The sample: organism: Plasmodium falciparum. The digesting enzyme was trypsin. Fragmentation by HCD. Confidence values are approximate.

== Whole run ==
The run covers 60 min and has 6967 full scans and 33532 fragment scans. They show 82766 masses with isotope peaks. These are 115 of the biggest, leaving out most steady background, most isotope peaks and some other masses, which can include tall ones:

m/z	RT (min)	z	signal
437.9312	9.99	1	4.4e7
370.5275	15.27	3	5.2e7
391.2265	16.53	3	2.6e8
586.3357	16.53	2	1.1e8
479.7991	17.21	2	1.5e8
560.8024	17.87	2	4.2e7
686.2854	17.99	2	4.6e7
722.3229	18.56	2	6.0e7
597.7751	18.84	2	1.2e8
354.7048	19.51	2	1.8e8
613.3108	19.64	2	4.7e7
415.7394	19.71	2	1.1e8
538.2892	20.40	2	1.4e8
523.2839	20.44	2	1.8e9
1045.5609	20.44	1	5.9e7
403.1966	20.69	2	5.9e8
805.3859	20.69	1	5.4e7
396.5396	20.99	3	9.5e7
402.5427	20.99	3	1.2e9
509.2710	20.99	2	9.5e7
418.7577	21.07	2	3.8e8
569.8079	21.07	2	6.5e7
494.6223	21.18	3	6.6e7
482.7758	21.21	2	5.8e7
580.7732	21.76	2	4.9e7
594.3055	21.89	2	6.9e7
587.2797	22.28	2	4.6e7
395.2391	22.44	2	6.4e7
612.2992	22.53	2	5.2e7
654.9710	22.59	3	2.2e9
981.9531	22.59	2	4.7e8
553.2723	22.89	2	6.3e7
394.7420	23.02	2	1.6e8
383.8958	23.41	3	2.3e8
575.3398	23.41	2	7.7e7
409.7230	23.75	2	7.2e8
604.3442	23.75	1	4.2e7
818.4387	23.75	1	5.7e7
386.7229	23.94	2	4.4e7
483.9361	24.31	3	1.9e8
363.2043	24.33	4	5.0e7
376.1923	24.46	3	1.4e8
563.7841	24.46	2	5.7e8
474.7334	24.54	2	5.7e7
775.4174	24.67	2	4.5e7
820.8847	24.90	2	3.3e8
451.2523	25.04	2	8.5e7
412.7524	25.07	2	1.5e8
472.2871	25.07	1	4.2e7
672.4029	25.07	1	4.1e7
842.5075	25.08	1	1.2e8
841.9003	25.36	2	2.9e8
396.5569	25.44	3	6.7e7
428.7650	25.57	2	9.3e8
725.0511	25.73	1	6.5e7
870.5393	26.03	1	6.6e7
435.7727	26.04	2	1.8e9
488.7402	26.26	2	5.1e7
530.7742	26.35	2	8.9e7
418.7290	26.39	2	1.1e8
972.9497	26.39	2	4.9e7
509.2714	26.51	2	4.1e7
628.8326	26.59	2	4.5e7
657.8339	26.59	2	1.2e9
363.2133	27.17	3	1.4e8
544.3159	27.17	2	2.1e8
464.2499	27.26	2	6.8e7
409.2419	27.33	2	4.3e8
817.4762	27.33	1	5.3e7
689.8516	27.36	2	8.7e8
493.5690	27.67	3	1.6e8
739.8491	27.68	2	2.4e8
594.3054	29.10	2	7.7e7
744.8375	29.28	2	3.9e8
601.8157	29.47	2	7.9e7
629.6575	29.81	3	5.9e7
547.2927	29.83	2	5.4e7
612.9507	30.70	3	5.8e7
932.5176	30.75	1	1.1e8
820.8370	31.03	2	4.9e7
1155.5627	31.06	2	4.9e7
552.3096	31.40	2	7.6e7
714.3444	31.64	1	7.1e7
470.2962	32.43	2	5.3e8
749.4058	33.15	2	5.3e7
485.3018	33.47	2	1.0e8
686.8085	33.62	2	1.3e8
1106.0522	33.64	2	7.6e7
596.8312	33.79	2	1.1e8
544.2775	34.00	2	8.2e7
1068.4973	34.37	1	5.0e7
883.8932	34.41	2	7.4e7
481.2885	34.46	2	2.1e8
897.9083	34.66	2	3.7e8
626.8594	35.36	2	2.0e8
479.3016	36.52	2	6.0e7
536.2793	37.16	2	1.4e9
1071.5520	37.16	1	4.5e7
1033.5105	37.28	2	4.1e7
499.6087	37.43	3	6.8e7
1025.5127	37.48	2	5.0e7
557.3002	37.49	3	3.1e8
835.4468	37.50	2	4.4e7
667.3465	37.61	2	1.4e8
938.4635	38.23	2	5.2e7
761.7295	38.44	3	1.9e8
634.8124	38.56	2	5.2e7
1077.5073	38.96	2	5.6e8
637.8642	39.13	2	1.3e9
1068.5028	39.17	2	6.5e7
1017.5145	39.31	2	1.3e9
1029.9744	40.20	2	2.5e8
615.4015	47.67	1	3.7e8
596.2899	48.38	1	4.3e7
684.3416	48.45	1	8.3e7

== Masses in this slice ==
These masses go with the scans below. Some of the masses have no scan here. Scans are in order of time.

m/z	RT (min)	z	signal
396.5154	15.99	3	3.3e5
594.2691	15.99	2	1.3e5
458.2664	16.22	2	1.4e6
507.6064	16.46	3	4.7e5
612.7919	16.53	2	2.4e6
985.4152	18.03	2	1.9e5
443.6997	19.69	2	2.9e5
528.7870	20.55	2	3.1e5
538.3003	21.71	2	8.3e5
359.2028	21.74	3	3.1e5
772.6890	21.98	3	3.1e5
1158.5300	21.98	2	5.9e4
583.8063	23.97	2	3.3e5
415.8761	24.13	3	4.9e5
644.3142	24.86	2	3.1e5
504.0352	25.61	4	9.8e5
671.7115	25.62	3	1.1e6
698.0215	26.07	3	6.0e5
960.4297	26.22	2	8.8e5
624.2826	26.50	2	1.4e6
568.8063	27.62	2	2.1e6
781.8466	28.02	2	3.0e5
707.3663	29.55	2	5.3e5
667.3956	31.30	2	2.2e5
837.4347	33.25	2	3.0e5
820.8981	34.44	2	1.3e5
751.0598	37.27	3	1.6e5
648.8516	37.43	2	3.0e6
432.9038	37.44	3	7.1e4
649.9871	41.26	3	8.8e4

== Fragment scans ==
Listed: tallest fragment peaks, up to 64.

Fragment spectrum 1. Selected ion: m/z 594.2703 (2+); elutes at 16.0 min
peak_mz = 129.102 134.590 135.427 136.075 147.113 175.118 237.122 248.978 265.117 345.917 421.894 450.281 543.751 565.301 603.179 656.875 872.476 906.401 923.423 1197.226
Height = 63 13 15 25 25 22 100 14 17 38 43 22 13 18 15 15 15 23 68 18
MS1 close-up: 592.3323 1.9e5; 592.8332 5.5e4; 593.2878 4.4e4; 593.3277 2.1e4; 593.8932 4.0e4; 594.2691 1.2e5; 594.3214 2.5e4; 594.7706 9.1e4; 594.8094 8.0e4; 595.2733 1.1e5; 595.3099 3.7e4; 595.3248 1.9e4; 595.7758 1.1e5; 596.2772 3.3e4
Annotation:
mz,ion
136.075,Y immonium
175.118,y1
237.122,a2
265.117,b2
450.281,y3
543.751,y8^2
565.301,y4
906.401,y7-NH3
923.423,y7
Possible identities:
  TYDNEDFKR [very strong]

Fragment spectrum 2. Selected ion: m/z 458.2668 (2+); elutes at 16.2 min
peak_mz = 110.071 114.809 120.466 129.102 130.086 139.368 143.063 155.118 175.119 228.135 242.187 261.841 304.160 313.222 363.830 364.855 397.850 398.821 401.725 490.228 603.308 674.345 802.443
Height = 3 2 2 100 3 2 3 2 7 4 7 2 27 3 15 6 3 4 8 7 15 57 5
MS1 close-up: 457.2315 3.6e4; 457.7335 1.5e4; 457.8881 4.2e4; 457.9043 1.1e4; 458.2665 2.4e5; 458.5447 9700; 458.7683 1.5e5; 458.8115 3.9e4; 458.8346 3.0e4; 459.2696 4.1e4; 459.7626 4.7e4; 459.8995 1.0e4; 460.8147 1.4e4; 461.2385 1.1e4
Annotation:
mz,ion
175.119,y1
242.187,b2
304.160,y2
313.222,b3
401.725,y7^2
490.228,y4
603.308,y5
674.345,y6
802.443,y7
Possible identities:
  IKALADER [very strong]

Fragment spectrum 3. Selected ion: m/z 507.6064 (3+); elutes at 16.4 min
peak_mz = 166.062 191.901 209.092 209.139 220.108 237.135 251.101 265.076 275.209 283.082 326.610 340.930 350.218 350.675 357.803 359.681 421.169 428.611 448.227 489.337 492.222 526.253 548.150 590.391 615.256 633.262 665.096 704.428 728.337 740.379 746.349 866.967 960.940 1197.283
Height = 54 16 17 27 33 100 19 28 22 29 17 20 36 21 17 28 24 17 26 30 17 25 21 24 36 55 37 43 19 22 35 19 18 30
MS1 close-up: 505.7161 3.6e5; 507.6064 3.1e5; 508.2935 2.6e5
Annotation:
mz,ion
275.209,y2
489.337,y4
590.391,y5
615.256,b6-H2O
633.262,b6
704.428,y6
728.337,b7-H2O
746.349,b7
Possible identities:
  YTHSGSIANTTLKK [strong]

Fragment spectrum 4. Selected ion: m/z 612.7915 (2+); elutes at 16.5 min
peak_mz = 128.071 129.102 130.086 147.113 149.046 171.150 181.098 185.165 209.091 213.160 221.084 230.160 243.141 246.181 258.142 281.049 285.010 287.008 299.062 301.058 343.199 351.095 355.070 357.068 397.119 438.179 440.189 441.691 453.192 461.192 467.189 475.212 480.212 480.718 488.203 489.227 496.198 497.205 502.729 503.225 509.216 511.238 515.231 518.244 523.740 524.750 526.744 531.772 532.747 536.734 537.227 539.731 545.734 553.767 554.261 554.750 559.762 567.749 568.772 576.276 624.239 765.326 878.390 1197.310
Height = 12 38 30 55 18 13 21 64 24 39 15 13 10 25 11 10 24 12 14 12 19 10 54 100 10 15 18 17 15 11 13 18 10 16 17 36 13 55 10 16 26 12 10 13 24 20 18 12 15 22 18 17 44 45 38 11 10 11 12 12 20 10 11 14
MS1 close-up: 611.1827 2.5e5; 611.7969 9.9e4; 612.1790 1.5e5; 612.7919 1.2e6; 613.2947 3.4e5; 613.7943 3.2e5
Annotation: -
Possible identities: no confident match

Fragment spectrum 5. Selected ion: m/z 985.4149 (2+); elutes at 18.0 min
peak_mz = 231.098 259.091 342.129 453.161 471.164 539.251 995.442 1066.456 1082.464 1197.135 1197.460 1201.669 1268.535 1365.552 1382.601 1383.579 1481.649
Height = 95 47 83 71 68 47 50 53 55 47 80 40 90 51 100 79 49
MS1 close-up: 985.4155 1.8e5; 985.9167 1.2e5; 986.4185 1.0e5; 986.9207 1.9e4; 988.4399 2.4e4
Annotation:
mz,ion
231.098,a2
259.091,b2
342.129,b3-H2O
471.164,b4-H2O
539.251,y4
995.442,y8
1082.464,y9
1268.535,y11
1365.552,y12-NH3
1382.601,y12
1481.649,y13
Possible identities:
  EETEVNADSAEQQNYDK [strong]

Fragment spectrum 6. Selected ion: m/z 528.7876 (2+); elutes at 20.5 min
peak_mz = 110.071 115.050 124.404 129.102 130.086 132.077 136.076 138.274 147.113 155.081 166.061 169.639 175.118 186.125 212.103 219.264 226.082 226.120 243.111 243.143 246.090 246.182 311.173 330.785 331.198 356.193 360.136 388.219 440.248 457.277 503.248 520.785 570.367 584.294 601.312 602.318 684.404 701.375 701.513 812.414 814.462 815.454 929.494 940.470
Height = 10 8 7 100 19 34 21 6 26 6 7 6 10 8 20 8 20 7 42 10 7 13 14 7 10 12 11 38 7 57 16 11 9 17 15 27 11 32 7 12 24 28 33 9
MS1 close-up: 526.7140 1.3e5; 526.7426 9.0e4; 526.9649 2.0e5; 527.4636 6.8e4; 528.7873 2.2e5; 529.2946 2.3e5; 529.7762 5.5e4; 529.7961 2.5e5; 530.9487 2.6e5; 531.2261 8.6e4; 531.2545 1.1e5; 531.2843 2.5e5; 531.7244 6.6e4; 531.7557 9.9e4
Annotation:
mz,ion
129.102,y1-H2O
130.086,y1-NH3
147.113,y1
226.082,b2-NH3
243.111,b2
331.198,y3
356.193,b3
388.219,y4
503.248,y5
602.318,y6
701.375,y7
814.462,y8
Possible identities:
  NQLVVDGPSK [very strong]

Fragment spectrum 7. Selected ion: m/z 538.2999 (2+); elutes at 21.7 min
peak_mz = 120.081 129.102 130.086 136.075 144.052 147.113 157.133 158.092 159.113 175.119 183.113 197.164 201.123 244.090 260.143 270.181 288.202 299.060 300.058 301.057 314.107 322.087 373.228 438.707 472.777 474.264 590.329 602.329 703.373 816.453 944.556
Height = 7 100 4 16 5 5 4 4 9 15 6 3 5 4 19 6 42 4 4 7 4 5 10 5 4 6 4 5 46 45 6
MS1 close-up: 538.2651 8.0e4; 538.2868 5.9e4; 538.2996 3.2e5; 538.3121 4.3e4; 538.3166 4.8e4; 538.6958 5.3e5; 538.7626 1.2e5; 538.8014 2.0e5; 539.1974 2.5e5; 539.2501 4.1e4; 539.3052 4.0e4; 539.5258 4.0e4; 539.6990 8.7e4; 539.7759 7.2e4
Annotation:
mz,ion
158.092,y1-NH3
175.119,y1
260.143,b2
288.202,y2
373.228,b3
472.777,y8^2
474.264,y4
602.329,b5
703.373,y6
816.453,y7
944.556,y8
Possible identities:
  MKITQADLR [very strong]

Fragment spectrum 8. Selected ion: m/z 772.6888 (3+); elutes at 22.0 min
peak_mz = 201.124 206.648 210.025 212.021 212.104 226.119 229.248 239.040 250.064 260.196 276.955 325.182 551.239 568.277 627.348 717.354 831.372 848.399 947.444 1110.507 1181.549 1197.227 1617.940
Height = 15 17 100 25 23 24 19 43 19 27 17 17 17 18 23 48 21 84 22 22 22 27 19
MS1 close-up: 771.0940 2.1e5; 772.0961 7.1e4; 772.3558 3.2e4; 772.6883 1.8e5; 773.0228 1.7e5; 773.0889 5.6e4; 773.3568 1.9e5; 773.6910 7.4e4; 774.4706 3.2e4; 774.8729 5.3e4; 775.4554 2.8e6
Annotation:
mz,ion
260.196,y2
568.277,int. PNINE
717.354,y6
831.372,y14^2
848.399,y7
947.444,y8
Possible identities:
  SDKPNINEQNNDVMNNNDLK [strong]

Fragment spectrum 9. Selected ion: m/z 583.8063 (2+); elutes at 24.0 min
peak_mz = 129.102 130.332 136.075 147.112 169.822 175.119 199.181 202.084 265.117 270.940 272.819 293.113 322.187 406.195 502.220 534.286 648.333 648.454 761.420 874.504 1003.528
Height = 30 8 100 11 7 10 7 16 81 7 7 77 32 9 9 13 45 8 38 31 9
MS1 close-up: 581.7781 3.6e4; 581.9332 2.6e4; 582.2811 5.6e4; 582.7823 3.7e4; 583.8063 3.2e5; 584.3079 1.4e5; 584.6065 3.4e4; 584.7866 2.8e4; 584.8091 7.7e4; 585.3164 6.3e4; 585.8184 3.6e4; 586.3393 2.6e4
Annotation:
mz,ion
129.102,y1-H2O
136.075,Y immonium
147.112,y1
202.084,int. NS
265.117,a2
293.113,b2
406.195,b3
534.286,y5
648.333,y6
761.420,y7
874.504,y8
1003.528,y9
Possible identities:
  YEIINSSNVK [very strong]

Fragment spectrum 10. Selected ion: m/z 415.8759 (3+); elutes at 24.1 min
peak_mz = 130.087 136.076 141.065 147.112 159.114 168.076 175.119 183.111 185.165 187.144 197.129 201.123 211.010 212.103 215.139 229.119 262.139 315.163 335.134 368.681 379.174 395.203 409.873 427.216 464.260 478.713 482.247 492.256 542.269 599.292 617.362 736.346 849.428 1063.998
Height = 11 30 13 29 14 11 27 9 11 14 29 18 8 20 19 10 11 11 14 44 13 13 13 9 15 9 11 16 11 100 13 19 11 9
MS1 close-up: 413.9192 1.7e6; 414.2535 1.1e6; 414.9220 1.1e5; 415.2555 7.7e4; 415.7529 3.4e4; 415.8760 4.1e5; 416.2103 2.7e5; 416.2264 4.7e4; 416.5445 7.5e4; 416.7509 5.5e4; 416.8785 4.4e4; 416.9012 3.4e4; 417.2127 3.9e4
Annotation:
mz,ion
136.076,Y immonium
168.076,b2-H2O
175.119,y1
212.103,int. PN
315.163,b6-H2O^2
368.681,y6^2
379.174,b4-H2O
395.203,y3
409.873,p-H2O^3
482.247,y8^2
492.256,b5-H2O
542.269,y4
599.292,y5
736.346,y6
849.428,y7
Possible identities:
  QGPNLHGFYGR [very strong]

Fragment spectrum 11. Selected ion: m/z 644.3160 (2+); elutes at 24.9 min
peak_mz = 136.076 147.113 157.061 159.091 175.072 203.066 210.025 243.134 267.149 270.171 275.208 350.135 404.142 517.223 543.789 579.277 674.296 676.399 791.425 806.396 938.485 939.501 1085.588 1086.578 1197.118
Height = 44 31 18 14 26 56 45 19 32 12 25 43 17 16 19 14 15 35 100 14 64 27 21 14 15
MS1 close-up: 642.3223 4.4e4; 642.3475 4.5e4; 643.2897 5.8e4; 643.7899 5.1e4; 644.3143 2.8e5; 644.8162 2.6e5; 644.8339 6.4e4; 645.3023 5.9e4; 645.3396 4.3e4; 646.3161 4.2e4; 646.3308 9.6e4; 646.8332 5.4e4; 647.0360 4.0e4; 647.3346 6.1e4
Annotation:
mz,ion
147.113,y1
175.072,a2
203.066,b2
275.208,y2
350.135,b3
404.142,int. DSSN
676.399,y6
791.425,y7
Possible identities:
  SDFFDSSNIKK [very strong]

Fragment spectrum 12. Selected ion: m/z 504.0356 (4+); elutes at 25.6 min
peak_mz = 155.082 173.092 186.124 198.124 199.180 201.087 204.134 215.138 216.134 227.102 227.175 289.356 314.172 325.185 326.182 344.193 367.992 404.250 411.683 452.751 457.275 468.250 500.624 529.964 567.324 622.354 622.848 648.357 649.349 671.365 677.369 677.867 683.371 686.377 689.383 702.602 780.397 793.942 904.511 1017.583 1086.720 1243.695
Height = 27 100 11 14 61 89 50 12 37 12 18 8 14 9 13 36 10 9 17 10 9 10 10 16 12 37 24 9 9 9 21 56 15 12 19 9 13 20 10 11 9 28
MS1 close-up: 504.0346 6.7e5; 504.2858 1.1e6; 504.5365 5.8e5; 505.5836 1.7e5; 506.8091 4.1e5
Annotation:
mz,ion
173.092,a2
186.124,y2-H2O
198.124,int. SK-H2O
199.180,int. II-CO
201.087,b2
204.134,y2
216.134,int. SK
227.102,int. PE
227.175,int. II
314.172,b3
326.182,int. SKQ-H2O
344.193,int. SKQ
404.250,y4
457.275,y5-H2O
500.624,y14^3
567.324,y16^3
622.354,y12^2
677.369,y13-H2O^2
677.867,y13-NH3^2
686.377,y13^2
689.383,y7
793.942,y15^2
904.511,y9
1243.695,y12
Possible identities:
  AEIISKQPELSKDVATVGK [very strong]

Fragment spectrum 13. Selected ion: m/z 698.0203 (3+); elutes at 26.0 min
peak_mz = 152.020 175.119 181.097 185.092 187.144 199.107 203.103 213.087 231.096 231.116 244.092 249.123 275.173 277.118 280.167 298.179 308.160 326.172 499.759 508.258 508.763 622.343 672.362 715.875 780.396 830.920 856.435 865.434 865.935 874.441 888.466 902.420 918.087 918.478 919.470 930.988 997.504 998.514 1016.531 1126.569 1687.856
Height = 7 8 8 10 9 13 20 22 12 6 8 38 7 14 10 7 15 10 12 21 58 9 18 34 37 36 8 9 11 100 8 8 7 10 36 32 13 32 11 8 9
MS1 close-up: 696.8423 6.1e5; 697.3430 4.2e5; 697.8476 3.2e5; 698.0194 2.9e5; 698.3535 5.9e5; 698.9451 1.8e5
Annotation:
mz,ion
175.119,y1
203.103,a2
213.087,b2-H2O
231.096,b2
326.172,b3-H2O
672.362,y11^2
715.875,y12^2
780.396,y13^2
830.920,y14^2
865.434,y15-H2O^2
865.935,y15-NH3^2
874.441,y15^2
930.988,y16^2
1126.569,y9-NH3
Possible identities:
  ETISTESTVTQNVC(+57.02)PLRR as its M+1 isotope [strong]

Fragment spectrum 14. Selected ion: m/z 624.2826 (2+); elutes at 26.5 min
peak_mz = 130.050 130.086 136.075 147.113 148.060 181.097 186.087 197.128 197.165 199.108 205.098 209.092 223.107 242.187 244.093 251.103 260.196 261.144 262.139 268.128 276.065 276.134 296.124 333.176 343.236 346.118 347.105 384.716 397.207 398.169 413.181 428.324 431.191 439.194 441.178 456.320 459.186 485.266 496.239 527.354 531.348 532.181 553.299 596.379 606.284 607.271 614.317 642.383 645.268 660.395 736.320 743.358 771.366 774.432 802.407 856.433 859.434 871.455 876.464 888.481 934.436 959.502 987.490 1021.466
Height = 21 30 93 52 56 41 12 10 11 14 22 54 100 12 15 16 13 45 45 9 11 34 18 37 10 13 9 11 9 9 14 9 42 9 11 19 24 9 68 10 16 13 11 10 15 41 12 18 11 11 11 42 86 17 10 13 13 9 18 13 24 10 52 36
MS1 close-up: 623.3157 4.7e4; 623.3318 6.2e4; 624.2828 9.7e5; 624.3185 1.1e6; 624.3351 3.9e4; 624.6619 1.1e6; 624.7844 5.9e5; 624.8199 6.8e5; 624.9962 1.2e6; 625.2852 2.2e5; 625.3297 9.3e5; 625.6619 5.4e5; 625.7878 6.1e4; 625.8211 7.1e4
Annotation:
mz,ion
130.086,y1-NH3
136.075,Y immonium
147.113,y1
199.108,a2
209.092,b2-H2O
223.107,int. SY-CO
251.103,int. SY
262.139,y2
276.134,int. FQ
296.124,b3-H2O
333.176,y3
398.169,int. SYF
439.194,int. YFQ
459.186,b4-H2O
496.239,y4
606.284,y5-H2O
607.271,y5-NH3
771.366,y6
934.436,y7
1021.466,y8
Possible identities:
  EPSYFQYADK [very strong]

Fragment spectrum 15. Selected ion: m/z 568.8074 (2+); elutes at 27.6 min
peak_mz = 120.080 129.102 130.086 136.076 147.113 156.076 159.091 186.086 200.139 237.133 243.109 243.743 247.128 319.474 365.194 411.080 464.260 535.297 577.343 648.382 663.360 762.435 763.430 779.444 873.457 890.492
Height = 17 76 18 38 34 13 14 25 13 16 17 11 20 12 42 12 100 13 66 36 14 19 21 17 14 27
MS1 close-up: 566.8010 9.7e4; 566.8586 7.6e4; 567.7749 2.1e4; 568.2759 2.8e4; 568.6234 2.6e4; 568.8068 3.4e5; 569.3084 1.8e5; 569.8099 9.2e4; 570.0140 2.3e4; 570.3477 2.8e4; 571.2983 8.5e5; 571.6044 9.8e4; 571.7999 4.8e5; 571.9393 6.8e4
Annotation:
mz,ion
186.086,int. AN
200.139,a2
237.133,int. HV
243.109,int. NQ
247.128,y2
365.194,b3
464.260,b4
577.343,b5
648.382,b6
762.435,b7
873.457,b8-NH3
890.492,b8
Possible identities:
  NIHVIANQLD [very strong]

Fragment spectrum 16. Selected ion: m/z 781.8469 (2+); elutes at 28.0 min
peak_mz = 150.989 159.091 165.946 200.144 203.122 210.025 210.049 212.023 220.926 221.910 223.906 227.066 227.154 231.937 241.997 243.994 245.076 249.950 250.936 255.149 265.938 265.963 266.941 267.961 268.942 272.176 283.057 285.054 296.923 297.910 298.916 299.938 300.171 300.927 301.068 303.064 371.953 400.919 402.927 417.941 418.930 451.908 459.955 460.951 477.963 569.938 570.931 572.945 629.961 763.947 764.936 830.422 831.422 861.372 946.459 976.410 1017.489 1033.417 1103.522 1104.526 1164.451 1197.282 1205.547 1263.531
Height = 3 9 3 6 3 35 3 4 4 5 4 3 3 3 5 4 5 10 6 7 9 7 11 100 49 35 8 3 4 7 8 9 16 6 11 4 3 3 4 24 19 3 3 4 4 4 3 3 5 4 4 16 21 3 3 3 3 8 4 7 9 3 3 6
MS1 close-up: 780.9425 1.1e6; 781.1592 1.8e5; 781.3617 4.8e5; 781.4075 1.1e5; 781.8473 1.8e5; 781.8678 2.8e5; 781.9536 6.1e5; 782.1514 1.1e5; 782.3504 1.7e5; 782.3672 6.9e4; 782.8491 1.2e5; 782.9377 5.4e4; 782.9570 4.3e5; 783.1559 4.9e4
Annotation:
mz,ion
159.091,W immonium
272.176,a2
300.171,b2
861.372,y7
1033.417,y9
1164.451,y10
1263.531,y11
Possible identities:
  WIVMGDNNENNEK [strong]

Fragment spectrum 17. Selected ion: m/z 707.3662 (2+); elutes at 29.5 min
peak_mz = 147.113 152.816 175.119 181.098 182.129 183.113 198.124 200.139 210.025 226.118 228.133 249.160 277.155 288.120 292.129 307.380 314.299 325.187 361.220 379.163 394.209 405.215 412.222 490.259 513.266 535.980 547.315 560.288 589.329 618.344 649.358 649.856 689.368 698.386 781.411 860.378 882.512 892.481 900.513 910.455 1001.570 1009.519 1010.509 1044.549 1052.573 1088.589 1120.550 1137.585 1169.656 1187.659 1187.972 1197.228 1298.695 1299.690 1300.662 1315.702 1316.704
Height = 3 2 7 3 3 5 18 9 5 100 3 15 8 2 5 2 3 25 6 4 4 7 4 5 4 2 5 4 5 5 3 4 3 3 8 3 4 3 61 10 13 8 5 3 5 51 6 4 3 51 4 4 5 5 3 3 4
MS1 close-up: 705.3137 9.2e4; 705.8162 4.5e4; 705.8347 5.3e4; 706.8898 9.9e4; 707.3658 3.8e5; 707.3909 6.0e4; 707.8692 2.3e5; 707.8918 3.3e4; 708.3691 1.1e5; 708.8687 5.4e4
Annotation:
mz,ion
147.113,y1
249.160,a2
277.155,b2
405.215,b3
547.315,y5
560.288,y10-H2O^2
618.344,y6
781.411,y7
910.455,y8
1009.519,y9
1120.550,y10-NH3
1137.585,y10
1300.662,y11
Possible identities:
  LYQVEYASEAIK [very strong]

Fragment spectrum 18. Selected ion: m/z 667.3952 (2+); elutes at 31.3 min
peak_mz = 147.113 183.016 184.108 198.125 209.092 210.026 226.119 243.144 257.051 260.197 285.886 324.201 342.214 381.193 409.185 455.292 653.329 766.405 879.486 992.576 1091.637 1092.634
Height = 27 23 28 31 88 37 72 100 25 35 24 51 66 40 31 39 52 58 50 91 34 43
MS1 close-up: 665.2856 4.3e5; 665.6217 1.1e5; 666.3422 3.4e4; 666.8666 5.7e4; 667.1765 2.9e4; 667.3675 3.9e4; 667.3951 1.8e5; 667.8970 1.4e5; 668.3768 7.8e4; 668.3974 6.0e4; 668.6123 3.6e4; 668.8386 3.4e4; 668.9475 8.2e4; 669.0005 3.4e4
Annotation:
mz,ion
147.113,y1
226.119,b2-NH3
243.144,b2
324.201,b3-H2O
342.214,b3
455.292,b4
653.329,y6
766.405,y7
879.486,y8
992.576,y9
1091.637,y10
1092.634,y10 iso1
Possible identities:
  NKVLIIFNSASK [very strong]

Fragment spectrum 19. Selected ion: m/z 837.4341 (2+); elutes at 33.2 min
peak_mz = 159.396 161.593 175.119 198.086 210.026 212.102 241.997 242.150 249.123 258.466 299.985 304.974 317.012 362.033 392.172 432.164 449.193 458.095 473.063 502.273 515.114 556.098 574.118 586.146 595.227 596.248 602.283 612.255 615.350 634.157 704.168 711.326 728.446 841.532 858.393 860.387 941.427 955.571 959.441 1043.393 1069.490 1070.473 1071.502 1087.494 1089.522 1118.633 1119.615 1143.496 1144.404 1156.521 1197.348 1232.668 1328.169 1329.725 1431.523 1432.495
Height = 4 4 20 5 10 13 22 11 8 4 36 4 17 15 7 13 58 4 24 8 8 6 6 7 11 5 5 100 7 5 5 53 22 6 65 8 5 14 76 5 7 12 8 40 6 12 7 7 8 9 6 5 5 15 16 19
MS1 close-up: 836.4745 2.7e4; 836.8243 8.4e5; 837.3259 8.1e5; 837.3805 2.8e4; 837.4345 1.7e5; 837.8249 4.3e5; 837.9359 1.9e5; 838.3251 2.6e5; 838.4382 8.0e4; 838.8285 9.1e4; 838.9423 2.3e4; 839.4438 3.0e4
Annotation:
mz,ion
175.119,y1
502.273,y4
615.350,y5
728.446,y6
841.532,y7
955.571,y8
1118.633,y9
1232.668,y10
1329.725,y11
Possible identities:
  ETNPNYNILINNVR [strong]

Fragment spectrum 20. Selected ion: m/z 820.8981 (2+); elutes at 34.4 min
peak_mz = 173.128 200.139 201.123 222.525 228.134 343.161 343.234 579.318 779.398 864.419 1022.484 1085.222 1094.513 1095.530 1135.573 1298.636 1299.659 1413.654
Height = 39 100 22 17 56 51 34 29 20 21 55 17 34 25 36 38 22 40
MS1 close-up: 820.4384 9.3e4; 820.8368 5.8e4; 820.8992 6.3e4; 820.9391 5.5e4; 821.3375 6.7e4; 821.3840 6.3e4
Annotation:
mz,ion
200.139,a2
228.134,b2
343.161,b3
579.318,y4
779.398,y6
1022.484,y8
1135.573,y9
1298.636,y10
1413.654,y11
Possible identities:
  NIDYINEAEQIYR [very strong]

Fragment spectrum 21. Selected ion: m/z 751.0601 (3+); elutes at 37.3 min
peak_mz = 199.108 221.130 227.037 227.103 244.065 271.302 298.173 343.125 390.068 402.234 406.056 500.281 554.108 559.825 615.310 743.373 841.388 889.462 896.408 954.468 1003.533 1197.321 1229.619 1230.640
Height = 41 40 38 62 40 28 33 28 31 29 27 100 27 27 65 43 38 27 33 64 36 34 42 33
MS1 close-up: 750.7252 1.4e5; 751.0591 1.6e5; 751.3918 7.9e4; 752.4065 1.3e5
Annotation:
mz,ion
221.130,a2
500.281,y5
615.310,y6
743.373,y7
889.462,b8-H2O
1003.533,y9
1229.619,y11
Possible identities:
  FTMLKGQTLPEFIQDPNAAK as its M+2 isotope [strong]

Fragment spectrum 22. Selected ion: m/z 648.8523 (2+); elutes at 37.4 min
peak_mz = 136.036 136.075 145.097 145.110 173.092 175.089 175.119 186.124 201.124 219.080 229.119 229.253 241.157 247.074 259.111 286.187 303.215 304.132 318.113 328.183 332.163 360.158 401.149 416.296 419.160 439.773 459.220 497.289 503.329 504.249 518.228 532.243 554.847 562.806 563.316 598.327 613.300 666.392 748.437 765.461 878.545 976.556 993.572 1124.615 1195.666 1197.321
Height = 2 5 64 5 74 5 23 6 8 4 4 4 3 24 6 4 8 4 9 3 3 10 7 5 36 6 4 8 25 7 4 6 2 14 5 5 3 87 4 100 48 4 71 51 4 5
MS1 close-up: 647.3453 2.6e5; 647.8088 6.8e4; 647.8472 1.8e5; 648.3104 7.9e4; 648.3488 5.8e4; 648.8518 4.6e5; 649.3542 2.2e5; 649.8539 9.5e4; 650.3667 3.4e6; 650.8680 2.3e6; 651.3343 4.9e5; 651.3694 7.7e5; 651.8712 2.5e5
Annotation:
mz,ion
136.075,Y immonium
145.097,a2
173.092,b2
175.119,y1
201.124,int. SL
219.080,int. MD-CO
229.119,int. DI
247.074,int. MD
286.187,y2-NH3
303.215,y2
304.132,b3
318.113,int. AMD
360.158,int. MDI
401.149,b4-H2O
416.296,y3
419.160,b4
439.773,y7^2
497.289,y8^2
503.329,y4
504.249,a5
532.243,b5
562.806,y9^2
598.327,y10^2
613.300,b6-H2O
666.392,y5
748.437,y6-NH3
765.461,y6
878.545,y7
993.572,y8
1124.615,y9
Possible identities:
  TAMDIVYSLKR [very strong]

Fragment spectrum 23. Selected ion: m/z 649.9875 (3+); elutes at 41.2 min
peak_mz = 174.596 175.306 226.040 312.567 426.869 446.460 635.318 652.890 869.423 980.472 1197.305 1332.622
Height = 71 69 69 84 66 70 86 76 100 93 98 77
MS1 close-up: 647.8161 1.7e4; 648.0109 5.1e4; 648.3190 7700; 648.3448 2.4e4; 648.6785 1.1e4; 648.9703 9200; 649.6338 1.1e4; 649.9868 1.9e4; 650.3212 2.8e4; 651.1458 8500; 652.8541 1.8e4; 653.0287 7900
Annotation:
mz,ion
635.318,y5
869.423,y7
980.472,b9
Possible identities:
  HSLIDDVEAVAYPSFER [weak]

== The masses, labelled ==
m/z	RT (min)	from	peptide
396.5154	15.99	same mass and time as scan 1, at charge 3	TYDNEDFKR
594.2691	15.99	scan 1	TYDNEDFKR
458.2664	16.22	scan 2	IKALADER
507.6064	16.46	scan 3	YTHSGSIANTTLKK
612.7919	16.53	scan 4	unassigned
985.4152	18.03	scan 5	EETEVNADSAEQQNYDK
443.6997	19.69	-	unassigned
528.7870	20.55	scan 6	NQLVVDGPSK
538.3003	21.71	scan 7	MKITQADLR
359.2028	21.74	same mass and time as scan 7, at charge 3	MKITQADLR
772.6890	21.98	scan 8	SDKPNINEQNNDVMNNNDLK
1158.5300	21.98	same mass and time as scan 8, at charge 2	SDKPNINEQNNDVMNNNDLK
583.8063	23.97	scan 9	YEIINSSNVK
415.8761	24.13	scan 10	QGPNLHGFYGR
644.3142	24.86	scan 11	SDFFDSSNIKK
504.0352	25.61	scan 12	AEIISKQPELSKDVATVGK
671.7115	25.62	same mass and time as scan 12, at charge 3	AEIISKQPELSKDVATVGK
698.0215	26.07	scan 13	ETISTESTVTQNVC(+57.02)PLRR as its M+1 isotope
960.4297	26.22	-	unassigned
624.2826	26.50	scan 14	EPSYFQYADK
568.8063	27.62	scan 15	NIHVIANQLD
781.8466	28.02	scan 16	WIVMGDNNENNEK
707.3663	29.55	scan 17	LYQVEYASEAIK
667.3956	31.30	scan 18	NKVLIIFNSASK
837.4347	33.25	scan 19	ETNPNYNILINNVR
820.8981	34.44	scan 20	NIDYINEAEQIYR
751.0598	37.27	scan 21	FTMLKGQTLPEFIQDPNAAK as its M+2 isotope
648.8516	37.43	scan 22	TAMDIVYSLKR
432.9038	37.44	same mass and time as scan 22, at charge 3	TAMDIVYSLKR
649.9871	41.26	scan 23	HSLIDDVEAVAYPSFER (uncertain)